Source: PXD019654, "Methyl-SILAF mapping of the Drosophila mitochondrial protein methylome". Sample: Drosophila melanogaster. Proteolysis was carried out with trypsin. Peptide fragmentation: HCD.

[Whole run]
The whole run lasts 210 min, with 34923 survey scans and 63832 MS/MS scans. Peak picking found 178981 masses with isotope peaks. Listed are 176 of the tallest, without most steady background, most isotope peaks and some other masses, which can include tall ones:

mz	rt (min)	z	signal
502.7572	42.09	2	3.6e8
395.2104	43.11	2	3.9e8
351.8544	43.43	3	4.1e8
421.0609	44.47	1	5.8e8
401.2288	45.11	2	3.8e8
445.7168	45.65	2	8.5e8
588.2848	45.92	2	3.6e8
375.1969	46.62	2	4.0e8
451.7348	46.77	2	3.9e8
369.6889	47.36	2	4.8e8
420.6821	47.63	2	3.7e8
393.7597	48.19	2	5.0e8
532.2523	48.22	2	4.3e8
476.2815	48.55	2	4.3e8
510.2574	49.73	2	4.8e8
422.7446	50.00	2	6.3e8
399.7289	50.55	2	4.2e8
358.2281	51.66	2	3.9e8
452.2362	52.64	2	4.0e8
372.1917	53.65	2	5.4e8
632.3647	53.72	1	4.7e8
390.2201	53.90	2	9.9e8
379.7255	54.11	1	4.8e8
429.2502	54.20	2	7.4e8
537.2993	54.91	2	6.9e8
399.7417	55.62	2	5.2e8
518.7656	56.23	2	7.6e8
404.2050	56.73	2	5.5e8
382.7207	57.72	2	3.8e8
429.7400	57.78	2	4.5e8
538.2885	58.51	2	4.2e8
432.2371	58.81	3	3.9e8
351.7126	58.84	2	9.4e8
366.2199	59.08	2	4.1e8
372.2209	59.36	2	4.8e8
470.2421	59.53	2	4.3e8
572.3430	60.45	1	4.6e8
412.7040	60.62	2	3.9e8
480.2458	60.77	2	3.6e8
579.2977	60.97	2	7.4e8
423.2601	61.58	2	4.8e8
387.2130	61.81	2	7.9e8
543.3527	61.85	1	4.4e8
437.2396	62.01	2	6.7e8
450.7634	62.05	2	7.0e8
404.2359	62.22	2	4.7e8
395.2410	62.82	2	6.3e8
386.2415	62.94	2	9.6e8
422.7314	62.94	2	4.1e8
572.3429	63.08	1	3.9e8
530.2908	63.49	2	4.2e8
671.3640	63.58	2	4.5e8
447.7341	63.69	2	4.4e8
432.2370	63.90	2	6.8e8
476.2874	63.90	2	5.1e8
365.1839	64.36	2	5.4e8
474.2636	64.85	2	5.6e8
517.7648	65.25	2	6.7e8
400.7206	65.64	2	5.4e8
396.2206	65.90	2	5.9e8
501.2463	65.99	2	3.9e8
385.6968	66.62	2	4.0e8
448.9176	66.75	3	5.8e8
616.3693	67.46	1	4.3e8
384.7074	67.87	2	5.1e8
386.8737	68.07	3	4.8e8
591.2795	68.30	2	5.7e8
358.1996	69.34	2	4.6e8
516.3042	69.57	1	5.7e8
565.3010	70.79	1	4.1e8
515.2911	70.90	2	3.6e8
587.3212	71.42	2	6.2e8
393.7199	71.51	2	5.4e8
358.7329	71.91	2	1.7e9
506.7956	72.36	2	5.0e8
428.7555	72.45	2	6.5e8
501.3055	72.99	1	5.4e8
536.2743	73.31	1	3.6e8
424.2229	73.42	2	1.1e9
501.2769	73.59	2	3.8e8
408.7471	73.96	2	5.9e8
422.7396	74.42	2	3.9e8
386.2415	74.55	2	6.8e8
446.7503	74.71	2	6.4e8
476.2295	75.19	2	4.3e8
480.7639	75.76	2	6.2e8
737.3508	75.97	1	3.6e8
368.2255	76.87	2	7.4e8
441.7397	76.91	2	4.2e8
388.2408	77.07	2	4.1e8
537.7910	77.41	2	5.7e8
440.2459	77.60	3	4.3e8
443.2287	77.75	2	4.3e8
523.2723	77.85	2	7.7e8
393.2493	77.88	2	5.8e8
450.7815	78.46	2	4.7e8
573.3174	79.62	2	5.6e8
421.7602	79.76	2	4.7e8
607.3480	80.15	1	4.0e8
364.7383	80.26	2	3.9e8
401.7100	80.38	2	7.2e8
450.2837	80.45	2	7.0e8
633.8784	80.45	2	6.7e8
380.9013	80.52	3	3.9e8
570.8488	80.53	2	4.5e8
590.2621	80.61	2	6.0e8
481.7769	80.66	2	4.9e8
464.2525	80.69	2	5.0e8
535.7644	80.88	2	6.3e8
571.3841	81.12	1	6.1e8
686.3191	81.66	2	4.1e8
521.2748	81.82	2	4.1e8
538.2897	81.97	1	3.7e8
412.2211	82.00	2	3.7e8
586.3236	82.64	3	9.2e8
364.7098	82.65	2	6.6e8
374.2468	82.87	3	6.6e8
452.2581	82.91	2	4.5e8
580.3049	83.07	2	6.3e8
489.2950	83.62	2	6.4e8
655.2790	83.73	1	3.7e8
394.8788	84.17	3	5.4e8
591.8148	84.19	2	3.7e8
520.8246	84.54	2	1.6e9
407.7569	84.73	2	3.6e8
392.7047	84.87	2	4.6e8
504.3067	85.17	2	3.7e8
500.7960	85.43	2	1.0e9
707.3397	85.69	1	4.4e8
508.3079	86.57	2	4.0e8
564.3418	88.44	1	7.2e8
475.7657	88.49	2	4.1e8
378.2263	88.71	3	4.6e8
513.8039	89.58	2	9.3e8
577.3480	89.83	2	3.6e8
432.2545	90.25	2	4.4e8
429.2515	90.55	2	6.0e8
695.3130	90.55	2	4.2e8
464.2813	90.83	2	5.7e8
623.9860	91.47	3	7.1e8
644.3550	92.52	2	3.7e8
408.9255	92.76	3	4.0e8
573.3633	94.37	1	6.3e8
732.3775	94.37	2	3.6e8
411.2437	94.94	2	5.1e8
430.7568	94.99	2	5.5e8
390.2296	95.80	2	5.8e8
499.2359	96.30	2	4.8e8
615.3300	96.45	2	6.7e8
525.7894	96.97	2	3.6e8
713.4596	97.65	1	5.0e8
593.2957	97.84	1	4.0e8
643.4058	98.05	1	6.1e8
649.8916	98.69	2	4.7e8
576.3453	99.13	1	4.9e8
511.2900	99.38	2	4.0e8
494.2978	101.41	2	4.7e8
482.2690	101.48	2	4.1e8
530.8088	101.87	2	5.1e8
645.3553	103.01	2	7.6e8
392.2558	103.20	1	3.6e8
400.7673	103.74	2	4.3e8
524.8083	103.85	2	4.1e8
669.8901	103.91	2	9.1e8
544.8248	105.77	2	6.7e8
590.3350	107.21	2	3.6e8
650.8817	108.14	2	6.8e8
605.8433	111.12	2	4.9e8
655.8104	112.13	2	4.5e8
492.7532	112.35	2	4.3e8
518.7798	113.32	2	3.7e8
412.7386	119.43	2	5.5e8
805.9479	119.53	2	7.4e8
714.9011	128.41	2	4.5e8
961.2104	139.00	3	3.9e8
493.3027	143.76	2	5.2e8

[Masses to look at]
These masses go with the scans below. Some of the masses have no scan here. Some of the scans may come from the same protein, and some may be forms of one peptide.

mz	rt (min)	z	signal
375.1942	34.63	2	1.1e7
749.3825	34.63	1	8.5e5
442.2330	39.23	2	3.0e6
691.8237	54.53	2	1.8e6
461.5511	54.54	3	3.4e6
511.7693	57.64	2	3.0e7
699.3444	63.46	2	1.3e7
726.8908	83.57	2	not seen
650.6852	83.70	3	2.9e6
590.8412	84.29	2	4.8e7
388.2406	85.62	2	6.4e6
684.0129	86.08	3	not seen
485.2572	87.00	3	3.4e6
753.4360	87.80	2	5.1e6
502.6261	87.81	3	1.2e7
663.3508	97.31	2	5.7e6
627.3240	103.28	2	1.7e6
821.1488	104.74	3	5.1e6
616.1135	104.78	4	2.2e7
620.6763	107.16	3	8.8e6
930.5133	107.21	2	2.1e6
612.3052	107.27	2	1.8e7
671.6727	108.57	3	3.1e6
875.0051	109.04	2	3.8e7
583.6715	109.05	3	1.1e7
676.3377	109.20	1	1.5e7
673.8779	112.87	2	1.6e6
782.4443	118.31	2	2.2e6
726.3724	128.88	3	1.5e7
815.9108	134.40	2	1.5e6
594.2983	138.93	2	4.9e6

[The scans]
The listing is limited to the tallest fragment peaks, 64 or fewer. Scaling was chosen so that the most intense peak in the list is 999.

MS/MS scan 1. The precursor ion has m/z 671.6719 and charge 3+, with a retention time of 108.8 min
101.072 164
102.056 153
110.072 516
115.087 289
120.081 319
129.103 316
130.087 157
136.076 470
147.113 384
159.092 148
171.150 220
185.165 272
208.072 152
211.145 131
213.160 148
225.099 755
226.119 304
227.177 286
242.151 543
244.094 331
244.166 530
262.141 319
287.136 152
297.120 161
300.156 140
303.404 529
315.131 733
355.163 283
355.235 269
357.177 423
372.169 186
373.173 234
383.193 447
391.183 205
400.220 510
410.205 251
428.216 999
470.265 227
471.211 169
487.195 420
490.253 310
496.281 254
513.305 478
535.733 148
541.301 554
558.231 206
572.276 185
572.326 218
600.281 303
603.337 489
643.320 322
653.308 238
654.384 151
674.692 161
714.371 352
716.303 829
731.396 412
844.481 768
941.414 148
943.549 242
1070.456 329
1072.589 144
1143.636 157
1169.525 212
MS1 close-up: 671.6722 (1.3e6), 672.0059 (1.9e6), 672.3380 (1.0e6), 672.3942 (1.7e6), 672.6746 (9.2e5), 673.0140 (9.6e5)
Likeliest peptide: YTQHGEPQEVLQLVEDK
Probability: 99%
Alternative assignments: none
Source protein: Enoyl-[acyl-carrier-protein] reductase, mitochondrial (Mecr, Q9V6U9)
Assigned peaks: 147.113 [y1], 262.141 [y2], 391.183 [y3], 490.253 [y4], 603.337 [y5], 731.396 [y6], 844.481 [y7], 943.549 [y8], 1072.589 [y9], 716.303 [b6], 941.414 [b8], 471.211 [b8^2], 1070.456 [b9], 535.733 [b9^2], 1169.525 [b10], 129.103 [y1-H2O], 130.087 [y1-NH3], 373.173 [y3-H2O], 714.371 [y6-NH3], 355.163 [internal EPQ], 355.235 [internal LQL], 357.177 [internal QEV], 470.265 [internal QEVL], 101.072 [imm. Q], 102.056 [imm. E], 110.072 [imm. H], 136.076 [imm. Y]

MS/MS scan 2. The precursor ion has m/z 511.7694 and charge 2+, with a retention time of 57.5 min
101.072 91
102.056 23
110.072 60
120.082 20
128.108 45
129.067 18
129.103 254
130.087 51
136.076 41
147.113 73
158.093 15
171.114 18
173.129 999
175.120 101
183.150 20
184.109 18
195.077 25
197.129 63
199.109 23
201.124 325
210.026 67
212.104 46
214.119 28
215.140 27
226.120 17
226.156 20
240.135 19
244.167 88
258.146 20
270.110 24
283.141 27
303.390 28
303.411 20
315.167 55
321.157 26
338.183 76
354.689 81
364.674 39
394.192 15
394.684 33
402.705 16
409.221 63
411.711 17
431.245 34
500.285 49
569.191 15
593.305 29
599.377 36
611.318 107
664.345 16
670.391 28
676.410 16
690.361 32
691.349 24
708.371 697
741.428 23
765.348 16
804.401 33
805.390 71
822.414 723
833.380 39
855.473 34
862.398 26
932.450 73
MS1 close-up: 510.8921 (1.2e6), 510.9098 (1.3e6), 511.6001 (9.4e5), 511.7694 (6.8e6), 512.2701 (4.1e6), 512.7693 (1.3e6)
Likeliest peptide: TVNPTTAYR
Probability: 99%
Alternative assignments: none
Source protein: Enoyl-[acyl-carrier-protein] reductase, mitochondrial (Mecr, Q9V6U9)
Assigned peaks: 175.120 [y1], 338.183 [y2], 409.221 [y3], 611.318 [y5], 708.371 [y6], 354.689 [y6^2], 822.414 [y7], 411.711 [y7^2], 201.124 [b2], 315.167 [b3], 158.093 [y1-NH3], 321.157 [y2-NH3], 593.305 [y5-H2O], 690.361 [y6-H2O], 691.349 [y6-NH3], 804.401 [y7-H2O], 805.390 [y7-NH3], 402.705 [y7-H2O^2], 173.129 [a2], 171.114 [internal PT-CO], 184.109 [internal NP-CO], 199.109 [internal PT], 212.104 [internal NP], 214.119 [internal VN], 136.076 [imm. Y]

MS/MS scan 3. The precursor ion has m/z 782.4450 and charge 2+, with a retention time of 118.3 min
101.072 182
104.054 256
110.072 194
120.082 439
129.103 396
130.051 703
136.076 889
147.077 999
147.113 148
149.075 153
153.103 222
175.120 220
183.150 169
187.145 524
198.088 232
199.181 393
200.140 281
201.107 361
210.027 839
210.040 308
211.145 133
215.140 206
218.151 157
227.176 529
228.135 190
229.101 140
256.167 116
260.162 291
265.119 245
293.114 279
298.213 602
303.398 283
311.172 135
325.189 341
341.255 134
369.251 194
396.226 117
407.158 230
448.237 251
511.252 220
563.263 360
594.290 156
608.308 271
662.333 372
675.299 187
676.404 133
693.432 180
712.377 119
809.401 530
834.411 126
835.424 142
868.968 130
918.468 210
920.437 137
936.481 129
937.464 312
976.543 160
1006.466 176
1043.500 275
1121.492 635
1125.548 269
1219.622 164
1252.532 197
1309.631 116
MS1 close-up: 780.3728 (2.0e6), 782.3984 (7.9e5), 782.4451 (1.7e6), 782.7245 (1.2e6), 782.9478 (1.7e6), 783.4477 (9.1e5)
Likeliest peptide: ILAAPINPADINTIQ
Probability: 99%
Alternative assignments: none
Source protein: Enoyl-[acyl-carrier-protein] reductase, mitochondrial (Mecr, Q9V6U9)
Assigned peaks: 147.077 [y1], 260.162 [y2], 227.176 [b2], 298.213 [b3], 369.251 [b4], 693.432 [b7], 976.543 [b10], 130.051 [y1-NH3], 676.404 [b7-NH3], 199.181 [a2], 341.255 [a4], 256.167 [internal LAA], 325.189 [internal PIN], 396.226 [internal APIN], 511.252 [internal PADIN], 608.308 [internal PINPAD], 101.072 [imm. Q]

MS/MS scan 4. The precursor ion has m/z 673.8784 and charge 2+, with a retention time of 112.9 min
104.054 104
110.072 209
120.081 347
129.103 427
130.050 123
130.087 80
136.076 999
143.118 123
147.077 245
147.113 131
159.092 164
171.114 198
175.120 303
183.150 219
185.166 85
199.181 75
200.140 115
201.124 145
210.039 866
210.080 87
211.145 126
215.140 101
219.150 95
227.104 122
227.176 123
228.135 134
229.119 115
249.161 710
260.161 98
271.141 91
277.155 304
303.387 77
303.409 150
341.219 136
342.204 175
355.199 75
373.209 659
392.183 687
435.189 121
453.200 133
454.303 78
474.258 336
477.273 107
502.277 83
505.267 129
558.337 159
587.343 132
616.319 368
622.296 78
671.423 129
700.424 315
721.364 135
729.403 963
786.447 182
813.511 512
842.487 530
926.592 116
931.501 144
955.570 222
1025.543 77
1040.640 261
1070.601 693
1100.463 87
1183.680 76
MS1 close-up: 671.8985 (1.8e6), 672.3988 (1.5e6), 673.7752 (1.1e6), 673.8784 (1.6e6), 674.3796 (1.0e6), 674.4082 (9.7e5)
Likeliest peptide: YLDLILNNNVR
Probability: 99%
Alternative assignments: none
Source protein: Lysine--tRNA ligase (Aats-lys-RC, G7H7Z0)
Assigned peaks: 175.120 [y1], 502.277 [y4], 616.319 [y5], 729.403 [y6], 842.487 [y7], 955.570 [y8], 1070.601 [y9], 1183.680 [y10], 277.155 [b2], 392.183 [b3], 505.267 [b4], 249.161 [a2], 477.273 [a4], 341.219 [internal ILN], 342.204 [internal LDL], 454.303 [internal LILN], 136.076 [imm. Y]

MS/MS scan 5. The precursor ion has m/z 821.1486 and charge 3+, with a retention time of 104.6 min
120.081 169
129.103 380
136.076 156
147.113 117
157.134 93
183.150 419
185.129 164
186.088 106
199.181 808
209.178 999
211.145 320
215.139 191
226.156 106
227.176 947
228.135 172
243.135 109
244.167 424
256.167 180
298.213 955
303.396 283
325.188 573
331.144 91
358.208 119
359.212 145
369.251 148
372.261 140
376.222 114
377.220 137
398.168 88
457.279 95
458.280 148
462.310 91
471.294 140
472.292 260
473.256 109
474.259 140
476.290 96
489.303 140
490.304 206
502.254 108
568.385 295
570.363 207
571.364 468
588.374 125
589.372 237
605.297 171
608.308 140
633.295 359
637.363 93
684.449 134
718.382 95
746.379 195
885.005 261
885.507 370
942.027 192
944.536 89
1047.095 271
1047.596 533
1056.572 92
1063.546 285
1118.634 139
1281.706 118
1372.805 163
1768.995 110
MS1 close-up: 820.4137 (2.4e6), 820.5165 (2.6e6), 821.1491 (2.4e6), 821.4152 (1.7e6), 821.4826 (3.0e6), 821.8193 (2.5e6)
Relative to scan 3, this peptide measures about 897.55 Da heavier. Recurring here: scan 3's b2, b3 and b4.
Likeliest peptide: ILAAPINPADINTIQGKYPVKPK
Probability: 90%
Alternative assignments: none
Source protein: Enoyl-[acyl-carrier-protein] reductase, mitochondrial (Mecr, Q9V6U9)
Assigned peaks: 147.113 [y1], 244.167 [y2], 372.261 [y3], 568.385 [y5], 1372.805 [y12], 1768.995 [y16], 885.005 [y16^2], 942.027 [y17^2], 1047.095 [y19^2], 227.176 [b2], 298.213 [b3], 369.251 [b4], 129.103 [y1-H2O], 226.156 [y2-H2O], 199.181 [a2], 256.167 [internal LAA], 325.188 [internal PIN], 398.168 [internal NPAD], 608.308 [internal PINPAD], 136.076 [imm. Y], 885.507 [y16^2 iso1], 1047.596 [y19^2 iso1]

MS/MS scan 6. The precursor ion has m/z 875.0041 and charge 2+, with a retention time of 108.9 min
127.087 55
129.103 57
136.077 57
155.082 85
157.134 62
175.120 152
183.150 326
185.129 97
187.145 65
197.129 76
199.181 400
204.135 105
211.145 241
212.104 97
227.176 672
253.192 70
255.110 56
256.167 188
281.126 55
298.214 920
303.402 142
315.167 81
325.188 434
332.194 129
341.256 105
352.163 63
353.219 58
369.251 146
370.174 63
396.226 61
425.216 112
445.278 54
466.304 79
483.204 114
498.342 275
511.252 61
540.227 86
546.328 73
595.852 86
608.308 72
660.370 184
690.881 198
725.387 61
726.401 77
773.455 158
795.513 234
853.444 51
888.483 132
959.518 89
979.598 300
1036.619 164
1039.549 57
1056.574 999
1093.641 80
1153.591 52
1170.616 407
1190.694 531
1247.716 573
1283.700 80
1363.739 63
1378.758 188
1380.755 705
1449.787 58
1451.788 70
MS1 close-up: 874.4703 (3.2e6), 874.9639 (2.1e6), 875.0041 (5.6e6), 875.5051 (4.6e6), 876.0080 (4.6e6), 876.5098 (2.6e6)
Against scan 3, this peptide measures about 185.12 Da heavier. The peaks in common include scan 3's b2, b3 and b4. Shifted by that mass: that scan's y1 to 332.194 (y3 here), y2 to 445.278 (y4 here).
Likeliest peptide: ILAAPINPADINTIQGK
Probability: 99%
Alternative assignments: none
Source protein: Enoyl-[acyl-carrier-protein] reductase, mitochondrial (Mecr, Q9V6U9)
Assigned peaks: 204.135 [y2], 332.194 [y3], 445.278 [y4], 546.328 [y5], 660.370 [y6], 773.455 [y7], 888.483 [y8], 959.518 [y9], 1056.574 [y10], 1170.616 [y11], 1283.700 [y12], 1380.755 [y13], 690.881 [y13^2], 1451.788 [y14], 726.401 [y14^2], 227.176 [b2], 298.214 [b3], 369.251 [b4], 466.304 [b5], 129.103 [y1-H2O], 315.167 [y3-NH3], 1039.549 [y10-NH3], 1153.591 [y11-NH3], 1363.739 [y13-NH3], 199.181 [a2], 341.256 [a4], 157.134 [internal LA-CO], 183.150 [internal PI-CO], 185.129 [internal LA], 211.145 [internal PI], 212.104 [internal NP], 256.167 [internal LAA], 325.188 [internal PIN], 353.219 [internal LAAP], 396.226 [internal APIN], 511.252 [internal PADIN], 608.308 [internal PINPAD]

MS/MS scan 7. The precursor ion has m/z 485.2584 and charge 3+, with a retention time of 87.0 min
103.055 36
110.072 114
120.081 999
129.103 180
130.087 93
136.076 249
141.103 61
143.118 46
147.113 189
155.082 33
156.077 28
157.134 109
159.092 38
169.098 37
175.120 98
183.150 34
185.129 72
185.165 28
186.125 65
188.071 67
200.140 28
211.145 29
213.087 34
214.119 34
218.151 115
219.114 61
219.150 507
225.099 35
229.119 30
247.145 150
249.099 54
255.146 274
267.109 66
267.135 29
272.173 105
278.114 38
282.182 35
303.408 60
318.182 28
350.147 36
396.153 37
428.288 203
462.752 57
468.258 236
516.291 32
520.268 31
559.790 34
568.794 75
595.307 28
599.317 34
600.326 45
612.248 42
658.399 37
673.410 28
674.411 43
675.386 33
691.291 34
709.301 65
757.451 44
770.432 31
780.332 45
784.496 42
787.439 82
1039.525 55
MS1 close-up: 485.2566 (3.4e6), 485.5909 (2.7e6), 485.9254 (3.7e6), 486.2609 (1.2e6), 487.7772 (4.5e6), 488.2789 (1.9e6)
Likeliest peptide: FVAPN(+0.98)HEMVPLAK
Probability: 99%
Alternative assignments: none
Source protein: Enoyl-[acyl-carrier-protein] reductase, mitochondrial (Mecr, Q9V6U9)
Assigned peaks: 147.113 [y1], 218.151 [y2], 428.288 [y4], 658.399 [y6], 787.439 [y7], 462.752 [y8^2], 1039.525 [y9], 520.268 [y9^2], 568.794 [y10^2], 247.145 [b2], 318.182 [b3], 129.103 [y1-H2O], 130.087 [y1-NH3], 200.140 [y2-H2O], 559.790 [y10-H2O^2], 595.307 [y11-H2O^2], 219.150 [a2], 141.103 [internal AP-CO], 157.134 [internal LA-CO], 169.098 [internal AP], 183.150 [internal PL-CO], 185.129 [internal LA], 211.145 [internal PL], 213.087 [internal PN(+0.98)], 249.099 [internal HE-H2O], 267.109 [internal HE], 282.182 [internal PLA], 350.147 [internal PN(+0.98)H], 709.301 [internal PN(+0.98)HEMV], 110.072 [imm. H], 120.081 [imm. F]

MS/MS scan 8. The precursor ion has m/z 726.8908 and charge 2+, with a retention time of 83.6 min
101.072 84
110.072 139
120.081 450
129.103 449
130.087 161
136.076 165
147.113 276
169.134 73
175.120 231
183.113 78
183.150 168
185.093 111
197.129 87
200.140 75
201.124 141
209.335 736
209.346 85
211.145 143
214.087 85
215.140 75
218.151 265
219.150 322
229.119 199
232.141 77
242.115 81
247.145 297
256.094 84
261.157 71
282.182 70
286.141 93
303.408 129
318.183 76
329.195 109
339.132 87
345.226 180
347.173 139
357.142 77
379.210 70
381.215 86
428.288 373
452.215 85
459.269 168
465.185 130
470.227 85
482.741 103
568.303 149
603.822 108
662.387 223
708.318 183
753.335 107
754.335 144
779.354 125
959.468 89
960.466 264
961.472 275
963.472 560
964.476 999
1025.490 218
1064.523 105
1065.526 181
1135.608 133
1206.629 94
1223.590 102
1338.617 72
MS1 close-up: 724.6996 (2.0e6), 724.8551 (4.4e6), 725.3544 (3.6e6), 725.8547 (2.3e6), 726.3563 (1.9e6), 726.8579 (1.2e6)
Compared with scan 7, the neutral mass is about 0.99 Da lighter. Recurring here: scan 7's b2, b3, y1, y2 and y4. Moved by the same mass, divided by the ion's charge: that scan's y10^2 to 568.303.
Likeliest peptide: FVAPNHEMVPLAK
Probability: 90%
Alternative assignments: none
Source protein: Enoyl-[acyl-carrier-protein] reductase, mitochondrial (Mecr, Q9V6U9)
Assigned peaks: 147.113 [y1], 218.151 [y2], 428.288 [y4], 1135.608 [y10], 568.303 [y10^2], 1206.629 [y11], 603.822 [y11^2], 247.145 [b2], 318.183 [b3], 1025.490 [b9], 129.103 [y1-H2O], 130.087 [y1-NH3], 200.140 [y2-H2O], 201.124 [y2-NH3], 219.150 [a2], 282.182 [internal PLA], 708.318 [internal PNHEMV], 110.072 [imm. H], 120.081 [imm. F]

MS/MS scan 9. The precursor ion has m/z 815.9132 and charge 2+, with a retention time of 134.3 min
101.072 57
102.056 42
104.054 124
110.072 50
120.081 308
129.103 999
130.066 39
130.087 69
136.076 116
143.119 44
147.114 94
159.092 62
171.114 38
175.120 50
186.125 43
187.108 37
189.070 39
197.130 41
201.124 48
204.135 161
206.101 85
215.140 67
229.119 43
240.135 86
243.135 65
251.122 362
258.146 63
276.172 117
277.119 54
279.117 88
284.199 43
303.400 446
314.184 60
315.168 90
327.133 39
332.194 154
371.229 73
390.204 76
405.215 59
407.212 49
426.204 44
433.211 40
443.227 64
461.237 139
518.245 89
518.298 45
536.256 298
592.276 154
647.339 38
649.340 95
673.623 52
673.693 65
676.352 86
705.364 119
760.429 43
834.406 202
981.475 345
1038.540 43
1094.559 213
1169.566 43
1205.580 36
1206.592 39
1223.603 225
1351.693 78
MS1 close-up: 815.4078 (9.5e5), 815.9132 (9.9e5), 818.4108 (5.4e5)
Likeliest peptide: MFKEIFELMEQGK with an M+1 precursor
Probability: 99%
Alternative assignments: none
Source protein: Enoyl-[acyl-carrier-protein] reductase, mitochondrial (Mecr, Q9V6U9)
Assigned peaks: 147.114 [y1], 204.135 [y2], 332.194 [y3], 461.237 [y4], 592.276 [y5], 705.364 [y6], 834.406 [y7], 981.475 [y8], 1094.559 [y9], 1223.603 [y10], 1351.693 [y11], 676.352 [y11^2], 279.117 [b2], 407.212 [b3], 536.256 [b4], 649.340 [b5], 1038.540 [b8], 129.103 [y1-H2O], 130.087 [y1-NH3], 186.125 [y2-H2O], 187.108 [y2-NH3], 314.184 [y3-H2O], 315.168 [y3-NH3], 443.227 [y4-H2O], 518.245 [b4-H2O], 251.122 [a2], 215.140 [internal EI-CO], 240.135 [internal KE-H2O], 243.135 [internal EI], 258.146 [internal KE], 276.172 [internal FK], 277.119 [internal FE], 371.229 [internal KEI], 390.204 [internal EIF], 405.215 [internal FKE], 518.298 [internal FKEI], 101.072 [imm. Q], 102.056 [imm. E], 104.054 [imm. M], 120.081 [imm. F]

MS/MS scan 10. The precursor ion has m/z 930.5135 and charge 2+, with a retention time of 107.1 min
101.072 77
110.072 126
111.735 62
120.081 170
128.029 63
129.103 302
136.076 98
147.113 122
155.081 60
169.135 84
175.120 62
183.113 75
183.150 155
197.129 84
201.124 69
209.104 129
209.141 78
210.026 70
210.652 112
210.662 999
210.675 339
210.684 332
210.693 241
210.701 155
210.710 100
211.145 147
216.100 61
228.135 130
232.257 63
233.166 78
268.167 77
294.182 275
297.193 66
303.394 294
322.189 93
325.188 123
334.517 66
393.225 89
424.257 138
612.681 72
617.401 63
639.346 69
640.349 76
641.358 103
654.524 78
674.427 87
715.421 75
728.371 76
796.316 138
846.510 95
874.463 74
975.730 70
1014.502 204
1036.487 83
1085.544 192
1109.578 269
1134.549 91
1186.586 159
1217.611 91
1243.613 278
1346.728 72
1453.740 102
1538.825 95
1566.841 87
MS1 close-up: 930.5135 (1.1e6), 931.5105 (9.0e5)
Likeliest peptide: GGMSREPVTVATGPLIFK
Probability: 90%
Alternative assignments: none
Source protein: Enoyl-[acyl-carrier-protein] reductase, mitochondrial (Mecr, Q9V6U9)
Assigned peaks: 147.113 [y1], 294.182 [y2], 617.401 [y5], 674.427 [y6], 846.510 [y8], 1014.502 [b10], 1085.544 [b11], 1186.586 [b12], 1243.613 [b13], 1453.740 [b15], 1566.841 [b16], 129.103 [y1-H2O], 268.167 [internal GPL], 120.081 [imm. F]

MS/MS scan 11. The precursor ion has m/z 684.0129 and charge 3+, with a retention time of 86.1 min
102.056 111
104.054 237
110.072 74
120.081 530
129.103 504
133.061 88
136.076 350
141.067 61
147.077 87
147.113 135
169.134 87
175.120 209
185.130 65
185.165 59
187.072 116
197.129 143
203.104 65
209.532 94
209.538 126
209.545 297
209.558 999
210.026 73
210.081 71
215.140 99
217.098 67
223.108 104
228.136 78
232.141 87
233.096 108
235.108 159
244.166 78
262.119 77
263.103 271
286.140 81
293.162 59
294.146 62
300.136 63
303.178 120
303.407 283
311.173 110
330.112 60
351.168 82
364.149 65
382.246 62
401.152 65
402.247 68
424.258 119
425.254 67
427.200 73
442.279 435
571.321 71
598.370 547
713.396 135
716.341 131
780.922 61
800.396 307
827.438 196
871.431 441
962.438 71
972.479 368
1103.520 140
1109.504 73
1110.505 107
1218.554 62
Likeliest peptide: KEIC(+57.02)NAYTELNDPVVQR with an M+1 precursor
Probability: 99%
Alternative assignments: none
Source protein: Lysine--tRNA ligase (Aats-lys-RC, G7H7Z0)
Assigned peaks: 175.120 [y1], 303.178 [y2], 402.247 [y3], 598.370 [y5], 713.396 [y6], 827.438 [y7], 716.341 [b6], 1109.504 [b9], 962.438 [b8-H2O], 102.056 [imm. E], 136.076 [imm. Y], 1110.505 [b9 iso1]

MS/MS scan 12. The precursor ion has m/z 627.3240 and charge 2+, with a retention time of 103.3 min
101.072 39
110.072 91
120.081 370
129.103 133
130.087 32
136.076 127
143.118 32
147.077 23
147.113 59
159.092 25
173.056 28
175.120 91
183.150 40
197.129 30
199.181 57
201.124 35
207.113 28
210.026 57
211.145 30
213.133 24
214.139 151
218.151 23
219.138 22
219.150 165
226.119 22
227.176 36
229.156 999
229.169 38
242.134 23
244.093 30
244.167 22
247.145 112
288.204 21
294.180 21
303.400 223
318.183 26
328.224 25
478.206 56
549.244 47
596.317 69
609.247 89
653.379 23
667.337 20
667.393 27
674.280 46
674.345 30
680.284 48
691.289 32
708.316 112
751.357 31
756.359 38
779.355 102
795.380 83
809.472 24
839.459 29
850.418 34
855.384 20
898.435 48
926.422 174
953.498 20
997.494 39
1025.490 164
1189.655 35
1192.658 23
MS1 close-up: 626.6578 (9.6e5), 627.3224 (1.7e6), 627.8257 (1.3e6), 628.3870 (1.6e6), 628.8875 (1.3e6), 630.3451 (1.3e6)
Against scan 8, the neutral mass is about 199.13 Da lighter. Shared peaks include scan 8's b2, b3 and b9. Shifted by that mass: scan 8's y4 to 229.156 (y2 here).
Likeliest peptide: FVAPNHEMVPL
Probability: 98%
Alternative assignments: none
Source protein: Enoyl-[acyl-carrier-protein] reductase, mitochondrial (Mecr, Q9V6U9)
Assigned peaks: 229.156 [y2], 328.224 [y3], 247.145 [b2], 318.183 [b3], 795.380 [b7], 926.422 [b8], 1025.490 [b9], 211.145 [y2-H2O], 219.150 [a2], 997.494 [a9], 197.129 [internal VP], 478.206 [internal PNHE], 609.247 [internal PNHEM], 708.316 [internal PNHEMV], 110.072 [imm. H], 120.081 [imm. F]

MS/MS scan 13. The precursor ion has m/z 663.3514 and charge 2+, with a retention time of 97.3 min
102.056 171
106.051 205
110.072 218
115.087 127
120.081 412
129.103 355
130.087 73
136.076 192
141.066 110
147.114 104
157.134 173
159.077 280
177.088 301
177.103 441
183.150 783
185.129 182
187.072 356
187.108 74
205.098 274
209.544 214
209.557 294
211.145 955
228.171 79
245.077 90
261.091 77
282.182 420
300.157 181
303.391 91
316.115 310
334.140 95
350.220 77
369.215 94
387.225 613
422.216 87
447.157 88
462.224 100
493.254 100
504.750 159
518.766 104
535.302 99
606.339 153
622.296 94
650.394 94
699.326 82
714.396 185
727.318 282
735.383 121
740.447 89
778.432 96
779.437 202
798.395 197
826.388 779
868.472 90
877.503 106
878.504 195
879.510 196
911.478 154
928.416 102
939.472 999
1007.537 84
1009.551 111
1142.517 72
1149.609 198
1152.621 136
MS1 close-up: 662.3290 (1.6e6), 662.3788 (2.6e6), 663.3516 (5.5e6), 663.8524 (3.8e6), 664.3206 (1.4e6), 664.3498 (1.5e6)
Likeliest peptide: GFEAGQHVIPLAS
Probability: 99%
Alternative assignments: none
Source protein: Enoyl-[acyl-carrier-protein] reductase, mitochondrial (Mecr, Q9V6U9)
Assigned peaks: 106.051 [y1], 177.088 [y2], 387.225 [y4], 205.098 [b2], 334.140 [b3], 727.318 [b7], 826.388 [b8], 939.472 [b9], 518.766 [b10^2], 1149.609 [b11], 159.077 [y2-H2O], 369.215 [y4-H2O], 177.103 [a2], 699.326 [a7], 798.395 [a8], 911.478 [a9], 282.182 [internal PLA], 350.220 [internal HVI], 422.216 [internal GQHV], 102.056 [imm. E], 110.072 [imm. H], 120.081 [imm. F]

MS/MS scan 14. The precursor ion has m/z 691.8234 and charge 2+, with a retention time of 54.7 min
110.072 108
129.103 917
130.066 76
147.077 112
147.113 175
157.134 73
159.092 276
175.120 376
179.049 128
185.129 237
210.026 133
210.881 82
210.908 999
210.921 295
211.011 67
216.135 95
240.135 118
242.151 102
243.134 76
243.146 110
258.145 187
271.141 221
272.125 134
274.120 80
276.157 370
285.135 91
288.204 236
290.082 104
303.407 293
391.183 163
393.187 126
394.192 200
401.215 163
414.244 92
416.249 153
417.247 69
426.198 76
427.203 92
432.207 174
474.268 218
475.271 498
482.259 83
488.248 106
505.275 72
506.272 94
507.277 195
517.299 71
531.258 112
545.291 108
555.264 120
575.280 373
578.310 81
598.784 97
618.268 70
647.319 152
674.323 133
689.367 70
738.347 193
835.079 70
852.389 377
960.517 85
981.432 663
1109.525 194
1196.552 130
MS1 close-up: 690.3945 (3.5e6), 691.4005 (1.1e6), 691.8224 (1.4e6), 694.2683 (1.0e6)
Likeliest peptide: WSKENYSSPER
Probability: 99%
Alternative assignments: none
Source protein: Enoyl-[acyl-carrier-protein] reductase, mitochondrial (Mecr, Q9V6U9)
Assigned peaks: 175.120 [y1], 401.215 [y3], 488.248 [y4], 575.280 [y5], 738.347 [y6], 852.389 [y7], 981.432 [y8], 1109.525 [y9], 555.264 [y9^2], 1196.552 [y10], 598.784 [y10^2], 274.120 [b2], 531.258 [b4], 272.125 [internal SSP], 159.092 [imm. W]

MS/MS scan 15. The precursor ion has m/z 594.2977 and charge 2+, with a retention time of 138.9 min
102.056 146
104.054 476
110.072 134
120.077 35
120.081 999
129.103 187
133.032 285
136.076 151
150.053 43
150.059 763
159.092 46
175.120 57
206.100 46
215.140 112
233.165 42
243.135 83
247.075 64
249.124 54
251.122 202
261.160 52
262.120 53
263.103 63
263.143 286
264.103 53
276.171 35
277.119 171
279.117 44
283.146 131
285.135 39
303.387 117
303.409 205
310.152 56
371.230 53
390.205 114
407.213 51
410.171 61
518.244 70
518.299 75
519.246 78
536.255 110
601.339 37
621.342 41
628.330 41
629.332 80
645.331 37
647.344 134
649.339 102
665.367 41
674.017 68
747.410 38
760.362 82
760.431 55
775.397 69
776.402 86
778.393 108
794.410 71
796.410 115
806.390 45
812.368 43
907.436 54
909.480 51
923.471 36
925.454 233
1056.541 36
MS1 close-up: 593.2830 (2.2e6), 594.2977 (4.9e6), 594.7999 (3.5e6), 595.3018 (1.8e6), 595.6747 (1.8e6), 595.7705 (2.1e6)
Likeliest peptide: MFKEIFELM
Probability: 99%
Alternative assignments: none
Source protein: Enoyl-[acyl-carrier-protein] reductase, mitochondrial (Mecr, Q9V6U9)
Assigned peaks: 150.059 [y1], 263.143 [y2], 909.480 [y7], 1056.541 [y8], 279.117 [b2], 407.213 [b3], 536.255 [b4], 649.339 [b5], 796.410 [b6], 925.454 [b7], 518.244 [b4-H2O], 778.393 [b6-H2O], 907.436 [b7-H2O], 251.122 [a2], 621.342 [a5], 215.140 [internal EI-CO], 233.165 [internal IF-CO], 243.135 [internal EI], 249.124 [internal FE-CO], 261.160 [internal IF], 276.171 [internal FK], 277.119 [internal FE], 371.230 [internal KEI], 390.205 [internal EIF], 518.299 [internal FKEI], 519.246 [internal EIFE], 102.056 [imm. E], 104.054 [imm. M], 120.081 [imm. F]

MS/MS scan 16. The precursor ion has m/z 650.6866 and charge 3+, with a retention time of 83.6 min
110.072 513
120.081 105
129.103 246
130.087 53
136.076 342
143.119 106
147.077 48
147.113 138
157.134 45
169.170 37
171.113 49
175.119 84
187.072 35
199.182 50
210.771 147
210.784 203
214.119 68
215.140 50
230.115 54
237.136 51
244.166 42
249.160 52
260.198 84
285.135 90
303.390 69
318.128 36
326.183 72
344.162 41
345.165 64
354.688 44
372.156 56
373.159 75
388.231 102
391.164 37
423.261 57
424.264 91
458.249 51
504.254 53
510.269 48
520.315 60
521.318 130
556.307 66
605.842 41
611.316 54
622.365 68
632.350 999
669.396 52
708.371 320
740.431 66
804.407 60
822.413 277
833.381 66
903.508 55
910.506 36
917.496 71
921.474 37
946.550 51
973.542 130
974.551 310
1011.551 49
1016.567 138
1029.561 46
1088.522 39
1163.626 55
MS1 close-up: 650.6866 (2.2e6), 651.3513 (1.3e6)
Relative to scan 2, the neutral mass is about 927.51 Da heavier. Recurring here: that scan's y1, y5, y6, y6^2 and y7.
Likeliest peptide: KVGLAEAATSTVNPTTAYR
Probability: 90%
Alternative assignments: none
Source protein: Enoyl-[acyl-carrier-protein] reductase, mitochondrial (Mecr, Q9V6U9)
Assigned peaks: 175.119 [y1], 510.269 [y4], 611.316 [y5], 708.371 [y6], 354.688 [y6^2], 822.413 [y7], 921.474 [y8], 669.396 [b7], 740.431 [b8], 1029.561 [b11], 804.407 [y7-H2O], 910.506 [b10-H2O], 1011.551 [b11-H2O], 556.307 [b12-NH3^2], 136.076 [imm. Y]

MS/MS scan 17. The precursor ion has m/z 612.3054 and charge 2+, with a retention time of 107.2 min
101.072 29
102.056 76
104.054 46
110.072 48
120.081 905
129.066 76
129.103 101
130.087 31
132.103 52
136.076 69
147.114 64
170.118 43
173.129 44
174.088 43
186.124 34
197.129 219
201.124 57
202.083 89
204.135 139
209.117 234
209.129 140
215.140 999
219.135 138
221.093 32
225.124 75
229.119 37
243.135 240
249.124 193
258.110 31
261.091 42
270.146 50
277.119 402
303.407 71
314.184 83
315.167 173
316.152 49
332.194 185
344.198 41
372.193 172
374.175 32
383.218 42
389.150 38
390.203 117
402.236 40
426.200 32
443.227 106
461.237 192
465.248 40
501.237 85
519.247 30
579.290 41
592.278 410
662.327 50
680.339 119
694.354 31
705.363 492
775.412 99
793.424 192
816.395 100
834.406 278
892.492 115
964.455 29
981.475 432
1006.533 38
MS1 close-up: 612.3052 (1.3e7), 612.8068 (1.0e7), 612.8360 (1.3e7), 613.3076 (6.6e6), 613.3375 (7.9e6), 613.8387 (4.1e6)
Likeliest peptide: EIFELMEQGK
Probability: 99%
Alternative assignments: none
Source protein: Enoyl-[acyl-carrier-protein] reductase, mitochondrial (Mecr, Q9V6U9)
Assigned peaks: 147.114 [y1], 204.135 [y2], 332.194 [y3], 461.237 [y4], 592.278 [y5], 705.363 [y6], 834.406 [y7], 981.475 [y8], 243.135 [b2], 390.203 [b3], 519.247 [b4], 129.103 [y1-H2O], 130.087 [y1-NH3], 186.124 [y2-H2O], 314.184 [y3-H2O], 315.167 [y3-NH3], 443.227 [y4-H2O], 816.395 [y7-H2O], 964.455 [y8-NH3], 225.124 [b2-H2O], 372.193 [b3-H2O], 501.237 [b4-H2O], 102.056 [a1], 215.140 [a2], 249.124 [internal FE-CO], 258.110 [internal EQ], 261.091 [internal ME], 277.119 [internal FE], 374.175 [internal ELM], 389.150 [internal MEQ], 101.072 [imm. Q], 104.054 [imm. M], 120.081 [imm. F]

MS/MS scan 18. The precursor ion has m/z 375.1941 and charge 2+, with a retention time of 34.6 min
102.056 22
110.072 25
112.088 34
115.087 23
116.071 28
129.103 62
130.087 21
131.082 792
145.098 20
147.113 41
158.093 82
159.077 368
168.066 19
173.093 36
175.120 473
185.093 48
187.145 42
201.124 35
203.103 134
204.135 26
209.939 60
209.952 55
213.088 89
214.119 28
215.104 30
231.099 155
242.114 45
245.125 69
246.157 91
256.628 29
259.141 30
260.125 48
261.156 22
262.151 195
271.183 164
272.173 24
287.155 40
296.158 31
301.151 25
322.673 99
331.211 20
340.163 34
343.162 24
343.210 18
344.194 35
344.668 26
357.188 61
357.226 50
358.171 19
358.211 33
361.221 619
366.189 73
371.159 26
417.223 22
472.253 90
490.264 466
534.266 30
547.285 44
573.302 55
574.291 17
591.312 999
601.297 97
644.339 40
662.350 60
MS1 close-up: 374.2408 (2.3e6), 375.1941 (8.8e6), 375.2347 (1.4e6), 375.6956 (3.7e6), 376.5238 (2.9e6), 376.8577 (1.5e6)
Likeliest peptide: SATEVSR
Probability: 99%
Alternative assignments: none
Source protein: Enoyl-[acyl-carrier-protein] reductase, mitochondrial (Mecr, Q9V6U9)
Assigned peaks: 175.120 [y1], 262.151 [y2], 361.221 [y3], 490.264 [y4], 591.312 [y5], 296.158 [y5^2], 662.350 [y6], 159.077 [b2], 260.125 [b3], 158.093 [y1-NH3], 245.125 [y2-NH3], 343.210 [y3-H2O], 344.194 [y3-NH3], 472.253 [y4-H2O], 573.302 [y5-H2O], 574.291 [y5-NH3], 287.155 [y5-H2O^2], 644.339 [y6-H2O], 322.673 [y6-H2O^2], 242.114 [b3-H2O], 371.159 [b4-H2O], 131.082 [a2], 366.189 [p-H2O^2], 145.098 [internal AT-CO], 173.093 [internal AT], 203.103 [internal TE-CO], 213.088 [internal TE-H2O], 231.099 [internal TE], 102.056 [imm. E], 112.088 [imm. R-NH3]

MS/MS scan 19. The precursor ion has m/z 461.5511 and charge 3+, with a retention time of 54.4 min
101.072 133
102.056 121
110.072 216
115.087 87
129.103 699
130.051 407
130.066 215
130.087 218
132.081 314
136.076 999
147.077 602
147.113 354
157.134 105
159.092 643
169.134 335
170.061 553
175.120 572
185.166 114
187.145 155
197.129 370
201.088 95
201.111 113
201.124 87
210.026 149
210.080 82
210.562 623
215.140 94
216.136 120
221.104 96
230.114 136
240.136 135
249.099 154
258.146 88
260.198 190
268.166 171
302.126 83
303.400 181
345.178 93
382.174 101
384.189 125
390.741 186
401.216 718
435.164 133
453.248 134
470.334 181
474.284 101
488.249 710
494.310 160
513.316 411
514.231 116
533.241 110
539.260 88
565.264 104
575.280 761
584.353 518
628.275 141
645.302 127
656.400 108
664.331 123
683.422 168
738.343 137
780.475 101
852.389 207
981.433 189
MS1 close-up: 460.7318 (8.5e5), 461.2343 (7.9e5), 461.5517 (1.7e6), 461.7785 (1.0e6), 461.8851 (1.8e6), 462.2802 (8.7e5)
Same neutral mass as scan 14, at another charge and at about the same time. The peaks in common include that scan's y1, y3, y4, y5, y6, y7 and y8.
Likeliest peptide: WSKENYSSPER
Probability: 99%
Alternative assignments: none
Source protein: Enoyl-[acyl-carrier-protein] reductase, mitochondrial (Mecr, Q9V6U9)
Assigned peaks: 175.120 [y1], 401.216 [y3], 201.111 [y3^2], 488.249 [y4], 575.280 [y5], 738.343 [y6], 852.389 [y7], 981.433 [y8], 645.302 [b5], 384.189 [y3-NH3], 514.231 [b4-NH3], 628.275 [b5-NH3], 345.178 [internal SKE], 102.056 [imm. E], 136.076 [imm. Y], 159.092 [imm. W]

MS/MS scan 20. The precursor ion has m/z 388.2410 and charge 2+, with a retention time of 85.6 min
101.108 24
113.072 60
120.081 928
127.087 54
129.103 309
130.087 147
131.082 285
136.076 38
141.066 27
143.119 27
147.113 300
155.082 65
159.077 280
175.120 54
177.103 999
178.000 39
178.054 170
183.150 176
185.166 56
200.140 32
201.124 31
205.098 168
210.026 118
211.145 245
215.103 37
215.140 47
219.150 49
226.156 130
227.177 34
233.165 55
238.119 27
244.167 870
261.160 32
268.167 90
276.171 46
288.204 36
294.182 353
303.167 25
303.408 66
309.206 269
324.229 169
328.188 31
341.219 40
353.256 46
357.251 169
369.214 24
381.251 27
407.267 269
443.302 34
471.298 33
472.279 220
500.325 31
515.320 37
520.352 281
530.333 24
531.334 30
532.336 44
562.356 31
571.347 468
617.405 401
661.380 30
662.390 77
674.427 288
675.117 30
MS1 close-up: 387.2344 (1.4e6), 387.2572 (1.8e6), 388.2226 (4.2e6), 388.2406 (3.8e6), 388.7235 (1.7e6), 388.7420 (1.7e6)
Relative to scan 10, the neutral mass is about 1084.55 Da lighter. Recurring here: scan 10's y1, y2, y5 and y6.
Likeliest peptide: TGPLIFK
Probability: 99%
Alternative assignments: none
Source protein: Enoyl-[acyl-carrier-protein] reductase, mitochondrial (Mecr, Q9V6U9)
Assigned peaks: 147.113 [y1], 294.182 [y2], 407.267 [y3], 520.352 [y4], 617.405 [y5], 309.206 [y5^2], 674.427 [y6], 159.077 [b2], 369.214 [b4], 129.103 [y1-H2O], 130.087 [y1-NH3], 276.171 [y2-H2O], 141.066 [b2-H2O], 238.119 [b3-H2O], 131.082 [a2], 341.219 [a4], 127.087 [internal GP-CO], 155.082 [internal GP], 183.150 [internal PL-CO], 211.145 [internal PL], 227.177 [internal LI], 233.165 [internal IF-CO], 261.160 [internal IF], 268.167 [internal GPL], 324.229 [internal PLI], 381.251 [internal GPLI], 471.298 [internal PLIF], 101.108 [imm. K], 120.081 [imm. F]

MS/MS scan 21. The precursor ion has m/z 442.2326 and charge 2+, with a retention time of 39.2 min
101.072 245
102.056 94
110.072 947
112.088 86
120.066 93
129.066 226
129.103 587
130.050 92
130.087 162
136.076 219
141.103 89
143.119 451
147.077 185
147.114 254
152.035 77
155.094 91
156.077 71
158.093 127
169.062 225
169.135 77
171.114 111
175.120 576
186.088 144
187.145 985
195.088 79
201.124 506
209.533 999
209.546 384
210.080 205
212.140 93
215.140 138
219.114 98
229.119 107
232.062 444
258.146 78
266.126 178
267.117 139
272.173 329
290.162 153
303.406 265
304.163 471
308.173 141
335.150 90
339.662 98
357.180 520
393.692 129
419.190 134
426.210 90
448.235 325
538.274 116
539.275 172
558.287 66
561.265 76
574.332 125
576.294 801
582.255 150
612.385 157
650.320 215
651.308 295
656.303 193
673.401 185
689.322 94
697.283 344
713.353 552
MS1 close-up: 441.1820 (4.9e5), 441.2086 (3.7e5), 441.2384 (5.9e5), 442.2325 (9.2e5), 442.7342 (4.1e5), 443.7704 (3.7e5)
Likeliest peptide: AVHQLC(+57.02)R
Probability: 98%
Alternative assignments: none
Source protein: Enoyl-[acyl-carrier-protein] reductase, mitochondrial (Mecr, Q9V6U9)
Assigned peaks: 175.120 [y1], 335.150 [y2], 448.235 [y3], 576.294 [y4], 713.353 [y5], 357.180 [y5^2], 171.114 [b2], 308.173 [b3], 158.093 [y1-NH3], 558.287 [y4-H2O], 290.162 [b3-H2O], 143.119 [a2], 101.072 [imm. Q], 110.072 [imm. H], 112.088 [imm. R-NH3]

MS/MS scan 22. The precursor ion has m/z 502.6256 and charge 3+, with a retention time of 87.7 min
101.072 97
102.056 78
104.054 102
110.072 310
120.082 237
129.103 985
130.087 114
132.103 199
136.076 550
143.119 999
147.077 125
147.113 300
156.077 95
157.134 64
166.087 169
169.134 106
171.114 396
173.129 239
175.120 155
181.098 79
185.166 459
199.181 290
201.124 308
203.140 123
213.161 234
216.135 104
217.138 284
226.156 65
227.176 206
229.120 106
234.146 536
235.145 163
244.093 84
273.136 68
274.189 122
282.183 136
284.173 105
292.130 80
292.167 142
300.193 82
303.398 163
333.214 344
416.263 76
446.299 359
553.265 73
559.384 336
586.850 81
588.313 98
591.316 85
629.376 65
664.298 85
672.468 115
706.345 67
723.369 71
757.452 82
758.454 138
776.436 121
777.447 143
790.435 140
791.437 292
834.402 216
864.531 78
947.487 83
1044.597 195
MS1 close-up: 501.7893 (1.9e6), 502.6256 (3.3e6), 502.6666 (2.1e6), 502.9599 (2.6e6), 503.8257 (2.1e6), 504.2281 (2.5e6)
Likeliest peptide: AVYKEDQLLIVSK
Probability: 99%
Alternative assignments: none
Source protein: Enoyl-[acyl-carrier-protein] reductase, mitochondrial (Mecr, Q9V6U9)
Assigned peaks: 147.113 [y1], 234.146 [y2], 333.214 [y3], 446.299 [y4], 559.384 [y5], 672.468 [y6], 1044.597 [y9], 586.850 [y10^2], 171.114 [b2], 591.316 [b5], 706.345 [b6], 834.402 [b7], 947.487 [b8], 129.103 [y1-H2O], 130.087 [y1-NH3], 216.135 [y2-H2O], 143.119 [a2], 282.183 [internal IVS-H2O], 300.193 [internal IVS], 101.072 [imm. Q], 102.056 [imm. E], 136.076 [imm. Y]

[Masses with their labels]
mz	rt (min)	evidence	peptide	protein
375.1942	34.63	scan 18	SATEVSR	Mecr
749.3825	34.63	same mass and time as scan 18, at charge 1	SATEVSR	Mecr
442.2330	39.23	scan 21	AVHQLC(+57.02)R	Mecr
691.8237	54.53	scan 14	WSKENYSSPER	Mecr
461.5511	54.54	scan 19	WSKENYSSPER	Mecr
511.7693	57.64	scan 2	TVNPTTAYR	Mecr
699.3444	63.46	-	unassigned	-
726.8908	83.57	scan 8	FVAPNHEMVPLAK	Mecr
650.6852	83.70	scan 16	KVGLAEAATSTVNPTTAYR	Mecr
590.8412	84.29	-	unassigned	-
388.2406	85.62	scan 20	TGPLIFK	Mecr
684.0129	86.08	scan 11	KEIC(+57.02)NAYTELNDPVVQR with an M+1 precursor	Aats-lys-RC
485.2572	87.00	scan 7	FVAPN(+0.98)HEMVPLAK	Mecr
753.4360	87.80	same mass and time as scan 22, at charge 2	AVYKEDQLLIVSK	Mecr
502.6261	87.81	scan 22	AVYKEDQLLIVSK	Mecr
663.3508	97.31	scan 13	GFEAGQHVIPLAS	Mecr
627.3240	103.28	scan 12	FVAPNHEMVPL	Mecr
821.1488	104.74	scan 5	ILAAPINPADINTIQGKYPVKPK	Mecr
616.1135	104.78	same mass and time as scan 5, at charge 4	ILAAPINPADINTIQGKYPVKPK	Mecr
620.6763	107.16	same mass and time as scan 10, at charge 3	GGMSREPVTVATGPLIFK	Mecr
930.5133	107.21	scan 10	GGMSREPVTVATGPLIFK	Mecr
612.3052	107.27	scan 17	EIFELMEQGK	Mecr
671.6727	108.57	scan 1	YTQHGEPQEVLQLVEDK	Mecr
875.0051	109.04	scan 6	ILAAPINPADINTIQGK	Mecr
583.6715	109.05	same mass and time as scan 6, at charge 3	ILAAPINPADINTIQGK	Mecr
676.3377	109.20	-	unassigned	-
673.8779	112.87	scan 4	YLDLILNNNVR	Aats-lys-RC
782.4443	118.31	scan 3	ILAAPINPADINTIQ	Mecr
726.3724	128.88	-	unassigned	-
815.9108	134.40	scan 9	MFKEIFELMEQGK with an M+1 precursor	Mecr
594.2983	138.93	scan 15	MFKEIFELM	Mecr

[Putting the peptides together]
- Scans 1, 2, 3, 5, 6, 7, 8, 9, 10, 12, 13, 14, 15, 16, 17, 18, 19, 20, 21 and 22: 18 peptides of Enoyl-[acyl-carrier-protein] reductase, mitochondrial (Mecr, Q9V6U9). These scans cover residues 28-44, 57-79, 101-113, 122-153, 179-185, 247-253, 265-282, 294-304 and 307-332 of its 357 residues.
- Scans 4 and 11: 2 peptides of Lysine--tRNA ligase (Aats-lys-RC, G7H7Z0). These scans cover residues 247-257 and 509-525 of its 607 residues.